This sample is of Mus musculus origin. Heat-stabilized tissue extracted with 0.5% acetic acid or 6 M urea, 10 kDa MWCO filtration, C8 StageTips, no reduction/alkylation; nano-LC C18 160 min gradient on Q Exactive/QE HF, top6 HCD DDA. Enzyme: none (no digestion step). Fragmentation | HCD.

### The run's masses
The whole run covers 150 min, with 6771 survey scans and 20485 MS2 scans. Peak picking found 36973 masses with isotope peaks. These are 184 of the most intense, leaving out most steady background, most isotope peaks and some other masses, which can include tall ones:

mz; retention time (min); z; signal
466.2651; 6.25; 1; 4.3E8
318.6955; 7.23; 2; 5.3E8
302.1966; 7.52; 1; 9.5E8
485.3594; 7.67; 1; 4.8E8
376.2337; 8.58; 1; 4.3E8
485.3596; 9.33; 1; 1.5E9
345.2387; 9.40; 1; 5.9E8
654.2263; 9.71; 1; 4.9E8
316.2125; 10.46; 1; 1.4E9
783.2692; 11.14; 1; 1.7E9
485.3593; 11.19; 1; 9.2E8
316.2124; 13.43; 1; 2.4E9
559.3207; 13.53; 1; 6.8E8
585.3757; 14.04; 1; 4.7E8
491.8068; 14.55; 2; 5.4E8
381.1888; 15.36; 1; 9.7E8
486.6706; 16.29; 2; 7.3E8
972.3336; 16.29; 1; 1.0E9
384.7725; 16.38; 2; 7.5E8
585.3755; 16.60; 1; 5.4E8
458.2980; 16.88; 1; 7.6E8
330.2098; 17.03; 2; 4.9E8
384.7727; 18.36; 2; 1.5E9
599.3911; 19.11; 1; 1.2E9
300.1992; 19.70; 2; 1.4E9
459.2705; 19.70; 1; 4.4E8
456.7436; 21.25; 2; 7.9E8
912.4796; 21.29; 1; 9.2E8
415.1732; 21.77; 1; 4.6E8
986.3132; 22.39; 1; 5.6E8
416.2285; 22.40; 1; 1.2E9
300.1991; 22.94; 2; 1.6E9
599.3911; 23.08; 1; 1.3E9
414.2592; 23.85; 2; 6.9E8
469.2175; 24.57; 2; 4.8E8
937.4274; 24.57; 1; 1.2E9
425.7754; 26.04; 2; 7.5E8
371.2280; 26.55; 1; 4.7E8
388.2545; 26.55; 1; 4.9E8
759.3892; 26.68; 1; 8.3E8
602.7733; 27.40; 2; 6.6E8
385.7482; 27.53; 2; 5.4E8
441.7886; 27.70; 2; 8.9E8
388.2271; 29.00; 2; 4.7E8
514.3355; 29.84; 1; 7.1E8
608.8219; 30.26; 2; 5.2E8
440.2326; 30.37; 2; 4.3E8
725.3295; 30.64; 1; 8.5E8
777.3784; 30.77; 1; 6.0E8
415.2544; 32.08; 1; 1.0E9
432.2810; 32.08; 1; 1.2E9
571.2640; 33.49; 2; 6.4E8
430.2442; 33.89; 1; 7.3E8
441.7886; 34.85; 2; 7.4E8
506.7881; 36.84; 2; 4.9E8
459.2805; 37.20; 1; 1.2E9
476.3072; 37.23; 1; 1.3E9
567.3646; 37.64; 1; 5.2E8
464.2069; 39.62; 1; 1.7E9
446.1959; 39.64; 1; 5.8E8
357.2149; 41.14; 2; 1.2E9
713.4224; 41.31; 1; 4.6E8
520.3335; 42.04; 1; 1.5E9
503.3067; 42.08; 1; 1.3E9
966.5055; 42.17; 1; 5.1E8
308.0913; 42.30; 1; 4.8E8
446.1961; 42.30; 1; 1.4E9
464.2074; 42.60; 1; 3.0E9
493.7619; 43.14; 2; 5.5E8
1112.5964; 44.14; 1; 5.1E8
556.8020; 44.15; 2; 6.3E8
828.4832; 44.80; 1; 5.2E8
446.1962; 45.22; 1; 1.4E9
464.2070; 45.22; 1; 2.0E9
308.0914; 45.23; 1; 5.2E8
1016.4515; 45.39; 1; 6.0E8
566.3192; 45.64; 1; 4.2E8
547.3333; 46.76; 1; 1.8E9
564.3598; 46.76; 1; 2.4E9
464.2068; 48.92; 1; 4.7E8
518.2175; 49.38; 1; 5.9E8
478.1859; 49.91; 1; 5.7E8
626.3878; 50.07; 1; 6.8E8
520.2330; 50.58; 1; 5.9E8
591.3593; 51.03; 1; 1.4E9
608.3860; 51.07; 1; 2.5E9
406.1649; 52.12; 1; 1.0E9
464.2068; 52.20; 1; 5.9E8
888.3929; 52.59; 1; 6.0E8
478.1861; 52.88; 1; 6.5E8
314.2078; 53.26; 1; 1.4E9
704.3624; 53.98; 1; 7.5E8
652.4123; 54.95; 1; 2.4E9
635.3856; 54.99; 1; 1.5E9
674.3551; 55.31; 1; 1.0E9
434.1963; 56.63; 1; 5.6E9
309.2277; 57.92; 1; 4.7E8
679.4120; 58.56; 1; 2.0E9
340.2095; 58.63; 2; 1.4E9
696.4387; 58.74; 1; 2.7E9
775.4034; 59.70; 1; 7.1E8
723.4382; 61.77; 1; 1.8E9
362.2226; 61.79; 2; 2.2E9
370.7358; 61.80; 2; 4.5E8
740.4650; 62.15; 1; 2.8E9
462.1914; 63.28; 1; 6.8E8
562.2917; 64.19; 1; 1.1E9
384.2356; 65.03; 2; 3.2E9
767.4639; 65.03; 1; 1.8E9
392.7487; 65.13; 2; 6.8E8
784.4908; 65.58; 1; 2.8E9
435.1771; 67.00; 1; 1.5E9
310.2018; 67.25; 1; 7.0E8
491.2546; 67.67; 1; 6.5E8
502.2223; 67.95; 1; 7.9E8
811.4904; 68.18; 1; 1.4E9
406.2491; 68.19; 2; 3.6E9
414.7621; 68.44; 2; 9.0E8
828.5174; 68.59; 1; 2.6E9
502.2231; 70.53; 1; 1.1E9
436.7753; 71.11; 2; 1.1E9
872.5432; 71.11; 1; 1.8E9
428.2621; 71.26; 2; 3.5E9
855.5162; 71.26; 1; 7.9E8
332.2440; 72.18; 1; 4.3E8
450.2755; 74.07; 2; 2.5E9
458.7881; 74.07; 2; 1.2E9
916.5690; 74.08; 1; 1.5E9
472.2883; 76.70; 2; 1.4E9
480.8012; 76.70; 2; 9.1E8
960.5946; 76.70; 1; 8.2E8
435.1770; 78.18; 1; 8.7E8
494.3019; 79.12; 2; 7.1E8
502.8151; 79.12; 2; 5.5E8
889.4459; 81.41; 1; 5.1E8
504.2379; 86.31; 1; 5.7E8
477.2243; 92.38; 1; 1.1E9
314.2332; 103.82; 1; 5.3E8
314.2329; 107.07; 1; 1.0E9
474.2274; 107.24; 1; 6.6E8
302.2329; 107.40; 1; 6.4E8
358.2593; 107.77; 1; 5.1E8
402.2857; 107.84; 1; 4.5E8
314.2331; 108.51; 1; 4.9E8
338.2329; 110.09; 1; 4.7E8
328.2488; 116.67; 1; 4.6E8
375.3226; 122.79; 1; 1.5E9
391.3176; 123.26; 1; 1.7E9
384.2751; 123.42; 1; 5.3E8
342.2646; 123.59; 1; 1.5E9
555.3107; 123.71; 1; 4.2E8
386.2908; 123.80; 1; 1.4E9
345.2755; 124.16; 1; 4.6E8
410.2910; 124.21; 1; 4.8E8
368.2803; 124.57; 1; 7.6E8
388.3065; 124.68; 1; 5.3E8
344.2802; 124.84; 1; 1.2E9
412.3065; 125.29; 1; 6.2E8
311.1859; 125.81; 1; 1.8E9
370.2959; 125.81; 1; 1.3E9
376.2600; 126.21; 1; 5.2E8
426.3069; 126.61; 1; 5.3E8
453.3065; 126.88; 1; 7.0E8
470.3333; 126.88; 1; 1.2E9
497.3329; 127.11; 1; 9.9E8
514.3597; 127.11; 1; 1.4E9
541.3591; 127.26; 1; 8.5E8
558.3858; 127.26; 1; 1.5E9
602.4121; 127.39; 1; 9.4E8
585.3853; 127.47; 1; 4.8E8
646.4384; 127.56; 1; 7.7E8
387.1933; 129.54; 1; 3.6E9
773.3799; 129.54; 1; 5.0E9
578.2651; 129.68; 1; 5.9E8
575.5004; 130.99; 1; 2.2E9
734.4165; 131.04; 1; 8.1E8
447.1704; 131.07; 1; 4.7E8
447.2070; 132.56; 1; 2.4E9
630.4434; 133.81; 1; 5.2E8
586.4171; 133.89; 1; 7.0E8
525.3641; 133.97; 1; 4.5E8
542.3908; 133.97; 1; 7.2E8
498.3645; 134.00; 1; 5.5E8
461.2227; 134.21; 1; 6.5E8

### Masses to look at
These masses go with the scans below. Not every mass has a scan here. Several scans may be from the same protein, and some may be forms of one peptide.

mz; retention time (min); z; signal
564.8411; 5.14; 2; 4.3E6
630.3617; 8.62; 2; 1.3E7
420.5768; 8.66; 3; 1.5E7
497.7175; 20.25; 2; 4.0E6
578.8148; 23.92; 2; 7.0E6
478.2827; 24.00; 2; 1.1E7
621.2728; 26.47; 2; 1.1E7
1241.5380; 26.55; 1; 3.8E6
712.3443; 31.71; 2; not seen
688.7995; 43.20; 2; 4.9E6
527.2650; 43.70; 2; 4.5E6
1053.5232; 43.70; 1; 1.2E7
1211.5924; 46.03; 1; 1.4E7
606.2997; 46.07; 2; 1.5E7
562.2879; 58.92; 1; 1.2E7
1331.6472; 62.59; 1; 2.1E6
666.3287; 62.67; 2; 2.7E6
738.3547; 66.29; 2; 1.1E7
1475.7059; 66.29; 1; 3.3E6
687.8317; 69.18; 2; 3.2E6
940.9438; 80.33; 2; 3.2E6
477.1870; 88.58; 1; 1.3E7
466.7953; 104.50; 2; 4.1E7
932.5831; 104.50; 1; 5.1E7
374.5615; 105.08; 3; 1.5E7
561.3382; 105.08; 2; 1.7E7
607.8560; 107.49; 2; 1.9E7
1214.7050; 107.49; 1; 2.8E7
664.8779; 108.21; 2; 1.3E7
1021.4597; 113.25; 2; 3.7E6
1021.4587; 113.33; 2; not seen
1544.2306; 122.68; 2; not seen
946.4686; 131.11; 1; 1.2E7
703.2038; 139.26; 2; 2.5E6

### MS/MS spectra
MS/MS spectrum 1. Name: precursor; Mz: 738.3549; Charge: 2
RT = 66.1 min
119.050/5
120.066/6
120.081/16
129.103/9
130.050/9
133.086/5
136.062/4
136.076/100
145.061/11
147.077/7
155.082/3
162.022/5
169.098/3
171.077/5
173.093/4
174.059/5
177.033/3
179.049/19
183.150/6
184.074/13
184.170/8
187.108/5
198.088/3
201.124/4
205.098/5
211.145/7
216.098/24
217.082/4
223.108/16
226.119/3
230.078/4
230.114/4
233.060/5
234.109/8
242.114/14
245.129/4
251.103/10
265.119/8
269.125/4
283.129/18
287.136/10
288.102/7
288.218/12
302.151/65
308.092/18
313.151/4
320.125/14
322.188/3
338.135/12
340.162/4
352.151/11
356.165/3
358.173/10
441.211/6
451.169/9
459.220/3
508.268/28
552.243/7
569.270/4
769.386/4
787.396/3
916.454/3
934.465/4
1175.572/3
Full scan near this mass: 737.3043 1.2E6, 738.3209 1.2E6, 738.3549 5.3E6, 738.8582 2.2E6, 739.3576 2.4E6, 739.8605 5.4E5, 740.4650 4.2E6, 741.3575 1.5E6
Putative peptide: SGAAATQSLFTASYT
Posterior probability: 0.99
Fragment matches:
ion	m/z
y1	120.066
imm F	120.081
imm Y	136.076
b2	145.061
b3-H2O	198.088
b3	216.098
y2-H2O	265.119
b4-H2O	269.125
y2	283.129
b4	287.136
b5-H2O	340.162
y3-H2O	352.151
b5	358.173
b6-H2O	441.211
b6	459.220
b7-H2O	569.270
b9-H2O	769.386
b9	787.396
b10-H2O	916.454
b10	934.465
b13-H2O	1175.572

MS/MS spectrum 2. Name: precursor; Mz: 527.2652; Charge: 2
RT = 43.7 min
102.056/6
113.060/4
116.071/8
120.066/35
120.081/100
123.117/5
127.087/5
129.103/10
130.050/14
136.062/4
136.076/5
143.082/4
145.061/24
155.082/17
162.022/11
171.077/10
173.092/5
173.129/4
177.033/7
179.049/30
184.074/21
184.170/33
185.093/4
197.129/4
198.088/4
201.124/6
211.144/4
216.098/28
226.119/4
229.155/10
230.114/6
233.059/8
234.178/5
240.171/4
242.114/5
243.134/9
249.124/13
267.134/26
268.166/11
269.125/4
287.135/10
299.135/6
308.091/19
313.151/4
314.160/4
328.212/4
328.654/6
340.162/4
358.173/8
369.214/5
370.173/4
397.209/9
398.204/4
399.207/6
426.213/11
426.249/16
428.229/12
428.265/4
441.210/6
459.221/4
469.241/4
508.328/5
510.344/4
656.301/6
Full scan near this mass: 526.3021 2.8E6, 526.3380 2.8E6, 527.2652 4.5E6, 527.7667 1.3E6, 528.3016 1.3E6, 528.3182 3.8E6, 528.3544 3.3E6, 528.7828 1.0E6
Against scan 1, the neutral mass is about 422.18 Da lighter. Recurring here: scan 1's b2, b3, b4, b5, b6 and y1.
Putative peptide: SGAAATQSLFT
Posterior probability: 0.99
Fragment matches:
ion	m/z
y1-H2O	102.056
y1	120.066
imm F	120.081
internal AA	143.082
b2	145.061
internal AT-H2O	155.082
internal AT	173.092
internal SL-CO	173.129
b3-H2O	198.088
internal SL	201.124
b3	216.098
internal TQ	230.114
y2-H2O	249.124
y2	267.134
b4-H2O	269.125
b4	287.135
b5-H2O	340.162
b5	358.173
b6-H2O	441.210
b6	459.221
b8-H2O	656.301

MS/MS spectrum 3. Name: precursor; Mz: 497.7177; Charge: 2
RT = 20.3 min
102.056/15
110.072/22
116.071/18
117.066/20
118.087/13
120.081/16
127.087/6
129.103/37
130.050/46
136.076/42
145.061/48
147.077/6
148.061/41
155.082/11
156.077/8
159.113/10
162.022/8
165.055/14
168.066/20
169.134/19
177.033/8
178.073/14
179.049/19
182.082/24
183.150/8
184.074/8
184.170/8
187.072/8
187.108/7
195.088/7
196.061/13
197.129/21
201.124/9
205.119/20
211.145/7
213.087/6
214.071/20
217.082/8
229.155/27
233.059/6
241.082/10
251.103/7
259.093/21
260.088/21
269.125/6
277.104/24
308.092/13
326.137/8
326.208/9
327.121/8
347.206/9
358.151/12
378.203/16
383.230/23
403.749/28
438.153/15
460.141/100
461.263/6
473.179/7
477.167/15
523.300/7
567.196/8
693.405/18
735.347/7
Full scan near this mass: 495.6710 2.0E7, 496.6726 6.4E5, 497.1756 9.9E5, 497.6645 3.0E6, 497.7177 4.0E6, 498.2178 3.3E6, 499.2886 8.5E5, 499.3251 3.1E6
Putative peptide: SGDYGHPVY
Posterior probability: 0.95
Fragment matches:
ion	m/z
imm H	110.072
a2	117.066
imm Y	136.076
b2	145.061
y1	182.082
b3	260.088
y3	378.203
y6	735.347

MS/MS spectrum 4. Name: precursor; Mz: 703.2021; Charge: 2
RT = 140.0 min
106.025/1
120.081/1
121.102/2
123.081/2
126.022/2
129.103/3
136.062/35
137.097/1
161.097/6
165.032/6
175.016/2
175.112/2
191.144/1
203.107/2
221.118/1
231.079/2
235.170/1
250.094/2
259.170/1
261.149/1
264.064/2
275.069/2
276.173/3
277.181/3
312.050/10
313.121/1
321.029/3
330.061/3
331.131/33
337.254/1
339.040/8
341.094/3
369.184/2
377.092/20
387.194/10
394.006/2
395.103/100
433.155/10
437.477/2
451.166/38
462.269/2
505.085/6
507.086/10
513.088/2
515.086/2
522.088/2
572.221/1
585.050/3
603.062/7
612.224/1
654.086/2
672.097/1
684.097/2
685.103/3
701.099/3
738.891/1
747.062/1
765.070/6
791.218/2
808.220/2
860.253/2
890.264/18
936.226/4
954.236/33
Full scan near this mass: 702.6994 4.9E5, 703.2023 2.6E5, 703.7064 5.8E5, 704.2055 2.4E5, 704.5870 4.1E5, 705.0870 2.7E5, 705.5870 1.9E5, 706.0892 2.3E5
Putative peptide: no reliable match

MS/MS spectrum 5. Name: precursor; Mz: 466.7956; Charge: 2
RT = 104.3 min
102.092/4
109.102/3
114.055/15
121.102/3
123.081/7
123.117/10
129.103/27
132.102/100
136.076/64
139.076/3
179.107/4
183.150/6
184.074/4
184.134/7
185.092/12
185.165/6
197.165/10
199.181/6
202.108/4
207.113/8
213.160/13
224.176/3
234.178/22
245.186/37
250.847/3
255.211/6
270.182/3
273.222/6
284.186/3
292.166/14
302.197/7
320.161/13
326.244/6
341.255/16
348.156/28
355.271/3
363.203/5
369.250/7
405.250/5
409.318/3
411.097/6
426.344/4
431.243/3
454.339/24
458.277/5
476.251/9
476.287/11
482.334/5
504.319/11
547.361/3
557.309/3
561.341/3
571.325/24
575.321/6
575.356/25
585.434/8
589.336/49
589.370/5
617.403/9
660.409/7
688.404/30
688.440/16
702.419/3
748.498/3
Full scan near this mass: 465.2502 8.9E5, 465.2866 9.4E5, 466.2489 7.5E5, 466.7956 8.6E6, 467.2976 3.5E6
Putative peptide: [Acetyl]-AAYKLVLI
Posterior probability: 0.99
Fragment matches:
ion	m/z
b1	114.055
y1	132.102
imm Y	136.076
b2	185.092
internal LV-CO	185.165
internal LV	213.160
y2	245.186
internal YK	292.166
a3	320.161
y3-H2O	326.244
internal KLV	341.255
b3	348.156
internal AYK	363.203
internal YKL	405.250
internal KLVL	454.339
p-NH3^2+	458.277
b4	476.251
internal AYKL	476.287
internal YKLV	504.319
a5	561.341
b5-H2O	571.325
y5	585.434
b5	589.336
a6	660.409
b6	688.404
y6	748.498

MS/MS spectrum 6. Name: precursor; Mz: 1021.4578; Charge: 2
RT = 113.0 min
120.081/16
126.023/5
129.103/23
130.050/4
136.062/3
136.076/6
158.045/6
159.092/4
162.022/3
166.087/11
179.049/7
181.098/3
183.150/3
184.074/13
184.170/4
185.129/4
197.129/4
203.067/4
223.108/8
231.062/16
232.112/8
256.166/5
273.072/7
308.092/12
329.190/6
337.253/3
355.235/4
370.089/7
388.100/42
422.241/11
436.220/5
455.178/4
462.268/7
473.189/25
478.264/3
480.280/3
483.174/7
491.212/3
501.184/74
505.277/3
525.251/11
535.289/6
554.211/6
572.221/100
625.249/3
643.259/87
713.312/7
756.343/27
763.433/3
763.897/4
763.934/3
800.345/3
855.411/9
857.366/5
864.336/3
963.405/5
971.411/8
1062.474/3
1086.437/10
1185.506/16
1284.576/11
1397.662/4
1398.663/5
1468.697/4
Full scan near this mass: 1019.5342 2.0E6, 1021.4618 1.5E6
Putative peptide: DDELTALVVDNGSGMCKAGF
Posterior probability: 0.90
Fragment matches:
ion	m/z
imm F	120.081
y1	166.087
a2	203.067
y2	223.108
b2	231.062
y4	422.241
b4-H2O	455.178
b4	473.189
y5	525.251
y7	713.312
y8	800.345
y9	857.366
y10	971.411
y11	1086.437
y12	1185.506
y13	1284.576
y14	1397.662
y14 M+1	1398.663
y15	1468.697

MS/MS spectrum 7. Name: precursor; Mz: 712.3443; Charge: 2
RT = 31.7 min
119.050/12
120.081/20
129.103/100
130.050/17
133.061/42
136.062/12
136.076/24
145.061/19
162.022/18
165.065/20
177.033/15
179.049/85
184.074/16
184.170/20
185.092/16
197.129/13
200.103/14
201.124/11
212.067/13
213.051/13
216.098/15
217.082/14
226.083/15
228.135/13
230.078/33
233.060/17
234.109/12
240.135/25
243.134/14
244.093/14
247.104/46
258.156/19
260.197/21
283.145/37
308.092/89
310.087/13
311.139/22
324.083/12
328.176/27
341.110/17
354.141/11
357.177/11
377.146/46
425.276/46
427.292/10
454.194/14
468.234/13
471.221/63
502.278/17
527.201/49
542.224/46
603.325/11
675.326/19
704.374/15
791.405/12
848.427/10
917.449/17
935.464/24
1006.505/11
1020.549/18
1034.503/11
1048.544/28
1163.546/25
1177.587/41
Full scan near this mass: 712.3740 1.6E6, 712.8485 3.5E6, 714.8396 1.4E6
Putative peptide: RTPFTTSGSLENN
Posterior probability: 0.99
Fragment matches:
ion	m/z
imm F	120.081
y1	133.061
y2-NH3	230.078
y2	247.104
b2	258.156
internal LEN	357.177
b9^2+	468.234
y4-H2O	471.221
b4	502.278
b5	603.325
b6	704.374
b7	791.405
b8	848.427
b9-H2O	917.449
b9	935.464
a10	1020.549
b10	1048.544
b11	1177.587

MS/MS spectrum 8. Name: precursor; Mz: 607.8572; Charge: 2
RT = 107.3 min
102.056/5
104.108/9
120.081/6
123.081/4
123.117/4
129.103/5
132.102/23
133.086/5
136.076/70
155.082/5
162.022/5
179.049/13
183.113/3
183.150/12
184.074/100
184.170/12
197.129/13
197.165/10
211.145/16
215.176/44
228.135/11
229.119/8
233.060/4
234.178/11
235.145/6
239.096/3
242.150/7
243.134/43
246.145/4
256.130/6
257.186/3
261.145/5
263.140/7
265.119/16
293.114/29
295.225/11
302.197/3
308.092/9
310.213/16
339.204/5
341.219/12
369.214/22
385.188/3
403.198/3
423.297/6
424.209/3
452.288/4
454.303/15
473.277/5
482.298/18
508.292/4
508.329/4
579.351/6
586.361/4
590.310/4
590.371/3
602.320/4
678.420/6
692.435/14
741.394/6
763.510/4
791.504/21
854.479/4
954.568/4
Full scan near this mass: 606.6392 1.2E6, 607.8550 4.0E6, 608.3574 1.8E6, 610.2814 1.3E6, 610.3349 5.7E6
Putative peptide: LPTGIPIVYEL
Posterior probability: 0.99
Fragment matches:
ion	m/z
imm E	102.056
y1	132.102
imm Y	136.076
a2	183.150
b2	211.145
y2-H2O	243.134
internal PTG	256.130
y2	261.145
internal PIV	310.213
a4	341.219
b4	369.214
internal IPIV	423.297
y3	424.209
a5	454.303
internal PIVY	473.277
b5	482.298
b6	579.351
internal PIVYE	602.320
b7	692.435
a8	763.510
b8	791.504
b9	954.568

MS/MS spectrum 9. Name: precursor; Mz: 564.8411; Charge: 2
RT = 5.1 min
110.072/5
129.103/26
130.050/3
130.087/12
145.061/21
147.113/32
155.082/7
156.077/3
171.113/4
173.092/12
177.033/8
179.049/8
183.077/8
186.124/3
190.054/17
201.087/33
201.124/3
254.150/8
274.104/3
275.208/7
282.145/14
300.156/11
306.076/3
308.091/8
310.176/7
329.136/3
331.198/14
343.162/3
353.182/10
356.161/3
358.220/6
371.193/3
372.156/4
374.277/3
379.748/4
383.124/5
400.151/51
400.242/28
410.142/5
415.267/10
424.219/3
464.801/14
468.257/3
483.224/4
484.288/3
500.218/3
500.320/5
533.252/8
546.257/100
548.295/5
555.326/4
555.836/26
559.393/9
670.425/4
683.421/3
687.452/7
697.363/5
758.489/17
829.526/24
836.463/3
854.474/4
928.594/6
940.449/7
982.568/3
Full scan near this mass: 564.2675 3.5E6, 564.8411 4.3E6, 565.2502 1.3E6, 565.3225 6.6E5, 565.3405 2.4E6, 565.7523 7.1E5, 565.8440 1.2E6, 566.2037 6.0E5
Putative peptide: EAVAAQGKVKK
Posterior probability: 0.99
Fragment matches:
ion	m/z
y1-H2O	129.103
y1-NH3	130.087
y1	147.113
internal AV	171.113
a2	173.092
b2-H2O	183.077
internal GK	186.124
b2	201.087
y2	275.208
b3-H2O	282.145
b3	300.156
b4-H2O	353.182
b4	371.193
y3	374.277
y7^2+	379.748
y8^2+	415.267
b5-H2O	424.219
y9^2+	464.801
y10^2+	500.320
p-H2O^2+	555.836
y5	559.393
y6-NH3	670.425
y6	687.452
y7	758.489
y8	829.526
b9-H2O	836.463
b9	854.474
y9	928.594
b10	982.568

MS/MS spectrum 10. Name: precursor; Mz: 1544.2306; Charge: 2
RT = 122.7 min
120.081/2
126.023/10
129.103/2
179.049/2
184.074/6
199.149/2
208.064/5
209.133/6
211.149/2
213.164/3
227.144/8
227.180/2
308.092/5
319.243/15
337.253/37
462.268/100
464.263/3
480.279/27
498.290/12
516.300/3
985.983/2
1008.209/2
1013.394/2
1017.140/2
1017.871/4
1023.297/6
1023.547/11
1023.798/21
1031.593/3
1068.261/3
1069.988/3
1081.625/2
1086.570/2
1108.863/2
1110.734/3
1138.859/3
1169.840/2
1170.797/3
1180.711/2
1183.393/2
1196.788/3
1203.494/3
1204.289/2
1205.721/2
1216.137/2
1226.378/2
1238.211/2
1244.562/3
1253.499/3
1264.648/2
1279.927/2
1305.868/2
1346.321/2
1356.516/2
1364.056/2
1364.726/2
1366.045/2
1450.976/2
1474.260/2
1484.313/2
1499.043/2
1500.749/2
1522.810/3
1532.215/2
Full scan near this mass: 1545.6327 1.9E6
Putative peptide: unknown

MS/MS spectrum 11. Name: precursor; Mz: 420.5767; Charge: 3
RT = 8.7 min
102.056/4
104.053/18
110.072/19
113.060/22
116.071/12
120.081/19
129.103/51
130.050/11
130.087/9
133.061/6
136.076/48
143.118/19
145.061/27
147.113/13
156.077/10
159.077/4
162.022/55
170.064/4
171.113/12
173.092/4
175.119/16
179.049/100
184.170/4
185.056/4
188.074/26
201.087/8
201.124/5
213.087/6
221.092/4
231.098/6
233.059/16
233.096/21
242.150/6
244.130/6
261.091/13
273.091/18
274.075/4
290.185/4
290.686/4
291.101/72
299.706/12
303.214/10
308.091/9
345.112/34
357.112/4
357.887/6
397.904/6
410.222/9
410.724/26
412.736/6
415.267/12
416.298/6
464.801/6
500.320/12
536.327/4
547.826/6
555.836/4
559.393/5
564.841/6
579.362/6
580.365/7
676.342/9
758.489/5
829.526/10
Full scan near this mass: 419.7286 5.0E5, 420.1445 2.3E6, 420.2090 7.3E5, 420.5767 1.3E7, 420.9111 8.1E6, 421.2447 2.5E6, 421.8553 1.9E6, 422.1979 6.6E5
Against scan 9, the neutral mass is about 131.04 Da heavier. The peaks in common include that scan's y1, y5, y7, y8, y8^2+, y9^2+ and y10^2+.
Putative peptide: MEAVAAQGKVKK
Posterior probability: 0.90
Fragment matches:
ion	m/z
imm E	102.056
imm M	104.053
y1-H2O	129.103
y1-NH3	130.087
y1	147.113
a2	233.096
b2	261.091
y8^2+	415.267
y9^2+	464.801
y10^2+	500.320
y11-H2O^2+	555.836
y5	559.393
y11^2+	564.841
y7	758.489
y8	829.526

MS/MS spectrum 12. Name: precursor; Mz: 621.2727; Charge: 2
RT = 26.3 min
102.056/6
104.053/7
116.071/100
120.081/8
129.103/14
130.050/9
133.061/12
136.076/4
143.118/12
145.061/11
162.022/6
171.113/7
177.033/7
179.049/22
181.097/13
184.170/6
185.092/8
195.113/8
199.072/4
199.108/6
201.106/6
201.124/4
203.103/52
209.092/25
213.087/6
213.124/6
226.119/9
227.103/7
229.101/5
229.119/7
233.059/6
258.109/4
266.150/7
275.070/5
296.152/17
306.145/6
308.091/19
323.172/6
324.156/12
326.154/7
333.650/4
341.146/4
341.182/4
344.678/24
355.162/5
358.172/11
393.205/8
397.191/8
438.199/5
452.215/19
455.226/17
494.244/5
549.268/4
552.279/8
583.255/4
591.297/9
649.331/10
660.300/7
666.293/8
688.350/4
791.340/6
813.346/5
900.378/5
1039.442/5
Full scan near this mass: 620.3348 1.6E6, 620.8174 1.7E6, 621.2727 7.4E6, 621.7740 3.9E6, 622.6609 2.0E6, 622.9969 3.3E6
Putative peptide: EPPPEQMTESP
Posterior probability: 0.90
Fragment matches:
ion	m/z
a1	102.056
imm M	104.053
y1	116.071
y2-H2O	185.092
a2	199.108
y2	203.103
b2-H2O	209.092
b2	227.103
b3-H2O	306.145
b3	324.156
internal PEQ	355.162
internal PPEQ	452.215
internal PPPEQ	549.268
internal PPEQM	583.255
b6-H2O	660.300
b7-H2O	791.340
y8-H2O	900.378
b9	1039.442

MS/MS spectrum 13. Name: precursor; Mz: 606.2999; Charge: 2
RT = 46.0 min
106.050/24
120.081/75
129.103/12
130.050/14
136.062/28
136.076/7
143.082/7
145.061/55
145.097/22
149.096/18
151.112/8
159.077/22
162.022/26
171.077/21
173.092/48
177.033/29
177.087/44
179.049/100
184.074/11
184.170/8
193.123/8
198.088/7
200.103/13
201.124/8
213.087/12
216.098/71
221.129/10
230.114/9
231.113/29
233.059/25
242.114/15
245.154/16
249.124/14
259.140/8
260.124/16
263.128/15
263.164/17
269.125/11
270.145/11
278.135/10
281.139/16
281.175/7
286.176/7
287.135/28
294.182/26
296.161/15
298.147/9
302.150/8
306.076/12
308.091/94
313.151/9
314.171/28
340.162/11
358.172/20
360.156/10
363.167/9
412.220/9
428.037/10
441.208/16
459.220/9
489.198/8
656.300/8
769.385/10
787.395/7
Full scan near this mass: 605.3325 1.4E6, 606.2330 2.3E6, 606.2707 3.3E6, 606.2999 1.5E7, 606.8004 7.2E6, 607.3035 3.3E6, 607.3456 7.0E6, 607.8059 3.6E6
Relative to scan 2, this peptide measures about 158.07 Da heavier. Recurring here: that scan's b2, b3, b4, b5 and b6. Moved by the same mass: that scan's y1 to 278.135 (y3 here).
Putative peptide: SGAAATQSLFTAS
Posterior probability: 0.99
Fragment matches:
ion	m/z
y1	106.050
imm F	120.081
b2	145.061
y2-H2O	159.077
y2	177.087
b3-H2O	198.088
internal GAA	200.103
b3	216.098
a4	259.140
y3-H2O	260.124
b4-H2O	269.125
y3	278.135
b4	287.135
b5-H2O	340.162
b5	358.172
b6-H2O	441.208
b6	459.220
b8-H2O	656.300
b9-H2O	769.385
b9	787.395

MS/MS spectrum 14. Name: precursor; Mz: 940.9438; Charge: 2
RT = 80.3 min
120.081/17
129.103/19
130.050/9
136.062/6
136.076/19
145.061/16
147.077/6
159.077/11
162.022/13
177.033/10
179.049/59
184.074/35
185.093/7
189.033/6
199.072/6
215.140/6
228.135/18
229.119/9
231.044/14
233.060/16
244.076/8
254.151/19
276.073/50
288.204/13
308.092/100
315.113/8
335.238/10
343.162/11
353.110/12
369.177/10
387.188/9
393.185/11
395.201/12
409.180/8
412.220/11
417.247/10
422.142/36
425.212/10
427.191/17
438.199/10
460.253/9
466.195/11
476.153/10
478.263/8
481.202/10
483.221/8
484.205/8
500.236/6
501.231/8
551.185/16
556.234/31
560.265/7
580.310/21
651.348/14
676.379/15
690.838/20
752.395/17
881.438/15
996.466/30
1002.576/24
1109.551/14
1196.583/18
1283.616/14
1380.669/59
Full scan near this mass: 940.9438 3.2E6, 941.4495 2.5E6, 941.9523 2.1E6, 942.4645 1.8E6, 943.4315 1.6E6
Putative peptide: GTLDNPSSLDETAYERL
Posterior probability: 0.90
Fragment matches:
ion	m/z
imm Y	136.076
b2	159.077
b3-H2O	254.151
y2	288.204
internal LDN	343.162
b4-H2O	369.177
b4	387.188
y3	417.247
b5-H2O	483.221
b5-NH3	484.205
internal PSSLD	500.236
b5	501.231
y4	580.310
y5	651.348
y12^2+	690.838
y6	752.395
y7	881.438
y8	996.466
y9	1109.551
y10	1196.583
y11	1283.616
y12	1380.669

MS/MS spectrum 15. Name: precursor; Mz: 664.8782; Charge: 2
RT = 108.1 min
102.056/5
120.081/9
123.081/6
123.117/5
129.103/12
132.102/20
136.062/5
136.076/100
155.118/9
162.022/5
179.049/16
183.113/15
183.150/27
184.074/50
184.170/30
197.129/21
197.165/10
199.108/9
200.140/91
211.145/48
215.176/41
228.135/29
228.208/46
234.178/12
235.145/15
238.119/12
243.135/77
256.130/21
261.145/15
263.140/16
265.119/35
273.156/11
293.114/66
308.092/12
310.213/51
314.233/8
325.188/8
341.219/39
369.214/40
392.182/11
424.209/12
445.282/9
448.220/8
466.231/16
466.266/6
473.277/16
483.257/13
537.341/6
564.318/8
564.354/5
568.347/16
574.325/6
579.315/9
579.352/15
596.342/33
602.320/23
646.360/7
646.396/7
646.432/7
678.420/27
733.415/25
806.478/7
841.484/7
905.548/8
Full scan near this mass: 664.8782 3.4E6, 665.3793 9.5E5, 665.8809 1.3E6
Relative to scan 8, the neutral mass is about 114.04 Da heavier. Shared peaks include scan 8's y1, y2 and y3. Shifted by that mass: that scan's b2 to 325.188 (b3 here), b4 to 483.257 (b5 here), b5 to 596.342 (b6 here), b7 to 806.478 (b8 here), b8 to 905.548 (b9 here).
Putative peptide: NLPTGIPIVYEL
Posterior probability: 0.99
Fragment matches:
ion	m/z
imm E	102.056
y1	132.102
imm Y	136.076
a2	200.140
b2	228.135
internal PTG-H2O	238.119
y2-H2O	243.135
internal PTG	256.130
y2	261.145
internal PIV	310.213
b3	325.188
internal LPTG	369.214
internal VYE	392.182
y3	424.209
b5-NH3	466.231
internal PTGIP	466.266
internal PIVY	473.277
b5	483.257
a6	568.347
b6-NH3	579.315
internal PTGIPI	579.352
b6	596.342
internal PIVYE	602.320
y6	733.415
b8	806.478
b9	905.548

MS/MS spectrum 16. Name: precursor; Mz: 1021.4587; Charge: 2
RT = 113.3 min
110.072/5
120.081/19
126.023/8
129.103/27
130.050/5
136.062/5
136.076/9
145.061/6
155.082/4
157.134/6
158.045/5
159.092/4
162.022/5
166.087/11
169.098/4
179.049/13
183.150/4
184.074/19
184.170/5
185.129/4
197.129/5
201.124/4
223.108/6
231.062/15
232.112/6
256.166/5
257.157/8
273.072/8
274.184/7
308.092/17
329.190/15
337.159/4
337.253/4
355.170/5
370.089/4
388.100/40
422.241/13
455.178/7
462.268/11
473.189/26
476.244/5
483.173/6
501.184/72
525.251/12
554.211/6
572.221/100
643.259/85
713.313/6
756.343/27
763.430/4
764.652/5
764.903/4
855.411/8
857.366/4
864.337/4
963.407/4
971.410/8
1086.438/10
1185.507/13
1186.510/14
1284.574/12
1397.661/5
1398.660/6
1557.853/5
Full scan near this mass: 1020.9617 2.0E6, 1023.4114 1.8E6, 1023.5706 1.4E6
Same precursor as scan 6 and at about the same time. Recurring here: scan 6's y5, y7, y9, y10, y11, y12, y13 and y14.
Putative peptide: DDELTALVVDNGSGMCKAGF
Posterior probability: 0.90
Fragment matches:
ion	m/z
imm F	120.081
y1	166.087
y2	223.108
b2	231.062
y4	422.241
b4-H2O	455.178
b4	473.189
y5	525.251
y7	713.313
y9	857.366
y10	971.410
y11	1086.438
y12	1185.507
y12 M+1	1186.510
y13	1284.574
y14	1397.661
y14 M+1	1398.660

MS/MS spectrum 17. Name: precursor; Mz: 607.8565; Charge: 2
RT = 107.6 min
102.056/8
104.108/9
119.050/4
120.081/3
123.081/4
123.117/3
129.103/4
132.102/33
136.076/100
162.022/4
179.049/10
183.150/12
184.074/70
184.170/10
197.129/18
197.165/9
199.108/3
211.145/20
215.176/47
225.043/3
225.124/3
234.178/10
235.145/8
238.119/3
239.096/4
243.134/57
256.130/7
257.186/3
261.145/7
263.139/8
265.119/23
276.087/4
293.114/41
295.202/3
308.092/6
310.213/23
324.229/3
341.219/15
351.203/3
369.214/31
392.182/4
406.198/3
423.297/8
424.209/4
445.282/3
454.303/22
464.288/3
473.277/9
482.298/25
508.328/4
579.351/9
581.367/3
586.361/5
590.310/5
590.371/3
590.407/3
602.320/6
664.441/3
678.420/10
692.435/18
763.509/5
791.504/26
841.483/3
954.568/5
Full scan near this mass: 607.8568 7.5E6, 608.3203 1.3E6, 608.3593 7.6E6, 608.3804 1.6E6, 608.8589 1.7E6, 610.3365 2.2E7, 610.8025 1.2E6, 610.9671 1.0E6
Same precursor as scan 8 and at about the same time. Recurring here: scan 8's b5, b6, b7, b8, b9, y1, y2 and y3.
Putative peptide: LPTGIPIVYEL
Posterior probability: 0.99
Fragment matches:
ion	m/z
imm E	102.056
y1	132.102
imm Y	136.076
a2	183.150
internal PT	199.108
b2	211.145
internal VY-CO	235.145
internal PTG-H2O	238.119
y2-H2O	243.134
internal PTG	256.130
y2	261.145
internal VY	263.139
internal YE-CO	265.119
internal YE	293.114
internal PIV	310.213
internal IPI	324.229
a4	341.219
b4-H2O	351.203
b4	369.214
internal VYE	392.182
y3-H2O	406.198
internal IPIV	423.297
y3	424.209
a5	454.303
b5-H2O	464.288
internal PIVY	473.277
b5	482.298
b6	579.351
internal PIVYE	602.320
a7	664.441
b7	692.435
a8	763.509
b8	791.504
b9	954.568

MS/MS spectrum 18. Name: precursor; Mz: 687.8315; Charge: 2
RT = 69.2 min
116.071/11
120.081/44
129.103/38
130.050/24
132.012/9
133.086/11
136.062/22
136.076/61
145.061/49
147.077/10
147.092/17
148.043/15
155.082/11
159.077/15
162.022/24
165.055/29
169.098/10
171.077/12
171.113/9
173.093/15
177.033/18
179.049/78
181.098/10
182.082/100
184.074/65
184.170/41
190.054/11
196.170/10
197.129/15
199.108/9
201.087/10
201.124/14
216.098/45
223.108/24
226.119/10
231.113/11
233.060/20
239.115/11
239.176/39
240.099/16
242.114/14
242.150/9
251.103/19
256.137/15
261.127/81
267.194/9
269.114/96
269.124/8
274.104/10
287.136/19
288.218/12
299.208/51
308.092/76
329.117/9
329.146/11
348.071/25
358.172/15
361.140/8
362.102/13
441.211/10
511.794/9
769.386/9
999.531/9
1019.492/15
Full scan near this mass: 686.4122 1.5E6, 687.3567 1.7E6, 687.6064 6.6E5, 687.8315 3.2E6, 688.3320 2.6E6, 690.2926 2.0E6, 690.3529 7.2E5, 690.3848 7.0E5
Relative to scan 1, the neutral mass is about 101.05 Da lighter. Recurring here: that scan's b2, b3, b4 and b5. Moved by the same mass: that scan's y2 to 182.082 (y1 here).
Putative peptide: SGAAATQSLFTASY
Posterior probability: 0.90
Fragment matches:
ion	m/z
imm F	120.081
imm Y	136.076
b2	145.061
y1	182.082
b3	216.098
y2-H2O	251.103
y2	269.114
b4-H2O	269.124
b4	287.136
b5	358.172
b6-H2O	441.211
b9-H2O	769.386

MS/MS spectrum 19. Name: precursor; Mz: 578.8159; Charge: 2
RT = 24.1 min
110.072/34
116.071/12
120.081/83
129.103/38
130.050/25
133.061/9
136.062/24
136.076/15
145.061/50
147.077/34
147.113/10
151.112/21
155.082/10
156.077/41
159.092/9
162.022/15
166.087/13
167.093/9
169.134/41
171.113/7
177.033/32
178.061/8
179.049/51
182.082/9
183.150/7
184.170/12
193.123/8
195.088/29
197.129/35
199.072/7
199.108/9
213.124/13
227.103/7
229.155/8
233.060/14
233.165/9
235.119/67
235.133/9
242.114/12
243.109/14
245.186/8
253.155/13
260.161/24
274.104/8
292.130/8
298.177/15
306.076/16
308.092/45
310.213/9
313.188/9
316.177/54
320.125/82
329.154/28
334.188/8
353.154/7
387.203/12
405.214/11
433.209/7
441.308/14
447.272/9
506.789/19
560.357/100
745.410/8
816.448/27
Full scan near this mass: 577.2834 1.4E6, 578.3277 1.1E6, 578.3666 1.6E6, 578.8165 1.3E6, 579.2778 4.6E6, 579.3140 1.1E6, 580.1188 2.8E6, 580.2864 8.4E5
Putative peptide: SGPVAEQEIVK
Posterior probability: 0.90
Fragment matches:
ion	m/z
y1-H2O	129.103
b2	145.061
y1	147.113
y2-NH3	229.155
b3	242.114
y9^2+	506.789
y6	745.410
y7	816.448

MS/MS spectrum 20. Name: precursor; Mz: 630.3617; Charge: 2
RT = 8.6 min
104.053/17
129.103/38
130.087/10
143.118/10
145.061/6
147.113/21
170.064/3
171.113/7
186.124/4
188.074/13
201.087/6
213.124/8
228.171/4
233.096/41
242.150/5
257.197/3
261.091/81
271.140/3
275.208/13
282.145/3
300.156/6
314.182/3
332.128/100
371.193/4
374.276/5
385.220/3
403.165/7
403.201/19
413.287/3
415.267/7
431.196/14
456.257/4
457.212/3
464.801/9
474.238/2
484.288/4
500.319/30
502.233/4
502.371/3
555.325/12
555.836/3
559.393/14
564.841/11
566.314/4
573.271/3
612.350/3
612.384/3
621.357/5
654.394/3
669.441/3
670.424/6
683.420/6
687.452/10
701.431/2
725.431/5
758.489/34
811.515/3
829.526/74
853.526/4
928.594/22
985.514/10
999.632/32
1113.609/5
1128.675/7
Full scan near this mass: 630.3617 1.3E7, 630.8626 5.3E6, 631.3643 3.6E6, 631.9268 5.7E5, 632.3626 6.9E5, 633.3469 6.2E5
Same neutral mass as scan 11, in a different charge state and at about the same time. Recurring here: scan 11's y1, y5, y7, y8, y8^2+, y9^2+, y10^2+ and y11^2+.
Putative peptide: MEAVAAQGKVKK
Posterior probability: 0.99
Fragment matches:
ion	m/z
imm M	104.053
y1-H2O	129.103
y1-NH3	130.087
internal AV-CO	143.118
y1	147.113
internal AV	171.113
internal GK	186.124
internal EA	201.087
internal KV	228.171
a2	233.096
internal AVA	242.150
y2-H2O	257.197
b2	261.091
internal AAQ	271.140
y2	275.208
internal EAV-H2O	282.145
internal EAV	300.156
internal QGK	314.182
b3	332.128
internal EAVA	371.193
y3	374.276
internal AQGK	385.220
a4	403.201
internal GKVK	413.287
y8^2+	415.267
b4	431.196
y9^2+	464.801
a5	474.238
y10^2+	500.319
b5	502.233
y4	502.371
y11-H2O^2+	555.836
y5	559.393
y11^2+	564.841
b6	573.271
p-H2O^2+	621.357
y6-NH3	670.424
y6	687.452
y7	758.489
y8	829.526
y9	928.594
b10	985.514
y10	999.632
b11	1113.609
y11	1128.675

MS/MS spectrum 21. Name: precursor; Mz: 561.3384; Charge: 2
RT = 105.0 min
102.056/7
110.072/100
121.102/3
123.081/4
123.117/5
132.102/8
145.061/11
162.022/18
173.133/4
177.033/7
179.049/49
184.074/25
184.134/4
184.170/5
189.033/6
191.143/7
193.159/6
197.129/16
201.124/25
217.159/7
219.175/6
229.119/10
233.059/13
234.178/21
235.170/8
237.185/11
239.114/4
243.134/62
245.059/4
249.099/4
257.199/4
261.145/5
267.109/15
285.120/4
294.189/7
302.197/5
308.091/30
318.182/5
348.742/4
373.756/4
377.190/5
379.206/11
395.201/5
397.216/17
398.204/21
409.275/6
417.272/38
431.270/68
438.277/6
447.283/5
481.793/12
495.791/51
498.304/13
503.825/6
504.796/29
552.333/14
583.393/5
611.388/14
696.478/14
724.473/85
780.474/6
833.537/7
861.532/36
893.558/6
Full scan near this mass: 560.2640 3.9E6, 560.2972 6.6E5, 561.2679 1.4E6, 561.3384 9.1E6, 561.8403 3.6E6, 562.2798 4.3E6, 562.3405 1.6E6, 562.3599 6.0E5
Putative peptide: DLIRILHEL
Posterior probability: 0.99
Fragment matches:
ion	m/z
imm E	102.056
imm H	110.072
y1	132.102
a2	201.124
b2	229.119
internal HE-CO	239.114
y2-H2O	243.134
internal HE-H2O	249.099
y2	261.145
internal HE	267.109
y3	398.204
b7^2+	431.270
y7-H2O^2+	438.277
y7^2+	447.283
b8^2+	495.791
b4	498.304
y8^2+	503.825
p-H2O^2+	552.333
a5	583.393
b5	611.388
a6	696.478
b6	724.473
y6	780.474
a7	833.537
b7	861.532
y7	893.558

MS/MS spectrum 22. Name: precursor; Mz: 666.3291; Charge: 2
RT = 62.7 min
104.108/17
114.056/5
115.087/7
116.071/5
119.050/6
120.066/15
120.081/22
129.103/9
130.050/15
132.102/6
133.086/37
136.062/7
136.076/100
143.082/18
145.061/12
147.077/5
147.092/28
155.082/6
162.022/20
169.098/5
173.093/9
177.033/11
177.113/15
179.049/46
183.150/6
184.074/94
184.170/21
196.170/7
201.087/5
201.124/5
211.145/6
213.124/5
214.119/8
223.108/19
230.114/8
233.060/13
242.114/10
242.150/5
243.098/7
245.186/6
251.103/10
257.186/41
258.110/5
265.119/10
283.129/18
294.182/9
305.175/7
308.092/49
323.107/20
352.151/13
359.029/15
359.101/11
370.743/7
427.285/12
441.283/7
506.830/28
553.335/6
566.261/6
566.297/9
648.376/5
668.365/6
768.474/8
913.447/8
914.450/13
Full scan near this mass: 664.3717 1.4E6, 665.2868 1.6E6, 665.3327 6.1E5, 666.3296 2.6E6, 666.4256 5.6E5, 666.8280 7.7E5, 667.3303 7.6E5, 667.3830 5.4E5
Compared with scan 1, the neutral mass is about 144.05 Da lighter. Recurring here: that scan's y1 and y2. Shifted by that mass: that scan's b4 to 143.082 (b2 here), b5 to 214.119 (b3 here).
Putative peptide: AAATQSLFTASYT
Posterior probability: 0.90
Fragment matches:
ion	m/z
a2	115.087
y1	120.066
imm F	120.081
imm Y	136.076
b2	143.082
b3	214.119
y2-H2O	265.119
y2	283.129
y3-H2O	352.151

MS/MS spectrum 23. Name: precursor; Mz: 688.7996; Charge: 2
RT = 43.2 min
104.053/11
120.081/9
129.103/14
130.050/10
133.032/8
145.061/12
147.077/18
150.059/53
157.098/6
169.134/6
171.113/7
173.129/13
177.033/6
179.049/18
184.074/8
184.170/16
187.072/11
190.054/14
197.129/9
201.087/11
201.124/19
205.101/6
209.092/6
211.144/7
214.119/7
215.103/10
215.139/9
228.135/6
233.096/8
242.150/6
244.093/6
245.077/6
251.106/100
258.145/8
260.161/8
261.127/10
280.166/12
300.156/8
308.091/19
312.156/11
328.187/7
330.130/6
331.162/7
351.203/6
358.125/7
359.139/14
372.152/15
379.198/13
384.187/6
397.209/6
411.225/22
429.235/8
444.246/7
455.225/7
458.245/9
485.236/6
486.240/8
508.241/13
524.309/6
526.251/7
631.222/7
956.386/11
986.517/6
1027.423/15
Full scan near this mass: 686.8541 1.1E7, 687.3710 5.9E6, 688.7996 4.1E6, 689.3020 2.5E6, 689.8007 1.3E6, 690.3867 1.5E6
Putative peptide: EPVAEEGEDAVTM
Posterior probability: 0.99
Fragment matches:
ion	m/z
imm M	104.053
y1	150.059
b2-H2O	209.092
y2-H2O	233.096
y2	251.106
internal VAE	300.156
internal AEE	330.130
b4-H2O	379.198
b4	397.209
b5-H2O	508.241
b5	526.251
b9	956.386
b10	1027.423

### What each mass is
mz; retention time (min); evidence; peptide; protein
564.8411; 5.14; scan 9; EAVAAQGKVKK; Pgam1
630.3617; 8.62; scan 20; MEAVAAQGKVKK; Pgam1
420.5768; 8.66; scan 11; MEAVAAQGKVKK; Pgam1
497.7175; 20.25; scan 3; SGDYGHPVY; Efnb1 (or a close relative)
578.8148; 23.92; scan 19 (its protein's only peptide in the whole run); SGPVAEQEIVK; Inmt (rests on one peptide)
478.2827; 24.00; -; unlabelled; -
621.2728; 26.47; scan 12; EPPPEQMTESP; Tpd52
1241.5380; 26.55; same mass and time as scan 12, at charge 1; EPPPEQMTESP; Tpd52
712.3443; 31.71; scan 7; RTPFTTSGSLENN; Cdo1
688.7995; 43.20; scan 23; EPVAEEGEDAVTM; Tpd52
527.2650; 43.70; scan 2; SGAAATQSLFT; Aldob
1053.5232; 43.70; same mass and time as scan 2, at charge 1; SGAAATQSLFT; Aldob
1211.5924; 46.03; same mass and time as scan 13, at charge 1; SGAAATQSLFTAS; Aldob
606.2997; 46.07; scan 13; SGAAATQSLFTAS; Aldob
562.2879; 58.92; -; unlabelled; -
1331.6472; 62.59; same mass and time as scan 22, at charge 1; AAATQSLFTASYT; Aldob
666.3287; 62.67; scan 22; AAATQSLFTASYT; Aldob
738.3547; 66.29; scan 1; SGAAATQSLFTASYT; Aldob
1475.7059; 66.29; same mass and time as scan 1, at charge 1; SGAAATQSLFTASYT; Aldob
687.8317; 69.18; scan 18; SGAAATQSLFTASY; Aldob
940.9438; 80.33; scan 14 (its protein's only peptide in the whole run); GTLDNPSSLDETAYERL; Fxn (rests on one peptide)
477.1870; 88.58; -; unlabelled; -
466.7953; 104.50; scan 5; [Acetyl]-AAYKLVLI; Pgam1
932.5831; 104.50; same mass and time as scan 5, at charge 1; [Acetyl]-AAYKLVLI; Pgam1
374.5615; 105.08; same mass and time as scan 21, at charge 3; DLIRILHEL; Cdo1
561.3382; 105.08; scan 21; DLIRILHEL; Cdo1
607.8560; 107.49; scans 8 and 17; LPTGIPIVYEL; Pgam1 (or a close relative)
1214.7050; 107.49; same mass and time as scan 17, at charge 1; LPTGIPIVYEL; Pgam1 (or a close relative)
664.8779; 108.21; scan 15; NLPTGIPIVYEL; Pgam1 (or a close relative)
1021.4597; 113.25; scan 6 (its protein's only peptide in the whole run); DDELTALVVDNGSGMCKAGF; Actbl2 (rests on one peptide)
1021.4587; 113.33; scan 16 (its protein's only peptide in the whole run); DDELTALVVDNGSGMCKAGF; Actbl2 (rests on one peptide)
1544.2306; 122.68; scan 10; unlabelled; -
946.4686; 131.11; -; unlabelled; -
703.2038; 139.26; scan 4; unlabelled; -

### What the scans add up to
- Scans 1, 2, 13, 18 and 22: 5 peptides of Fructose-bisphosphate aldolase B (Aldob, Q91Y97). These scans cover residues 349-363 of its 364 residues.
- Scans 5, 8, 9, 11, 15, 17 and 20: 5 peptides of Phosphoglycerate mutase 1 (Pgam1, Q9DBJ1). These scans cover residues 2-9, 209-220 and 243-254 of its 254 residues. 2 of the peptides could also come from a close relative.
- Scans 7 and 21: 2 peptides of Cysteine dioxygenase type 1 (Cdo1, P60334). These scans cover residues 14-22 and 188-200 of its 200 residues.
- Scans 12 and 23: 2 peptides of Tumor protein D52 (Tpd52, Q62393). These scans cover residues 51-63 and 214-224 of its 224 residues.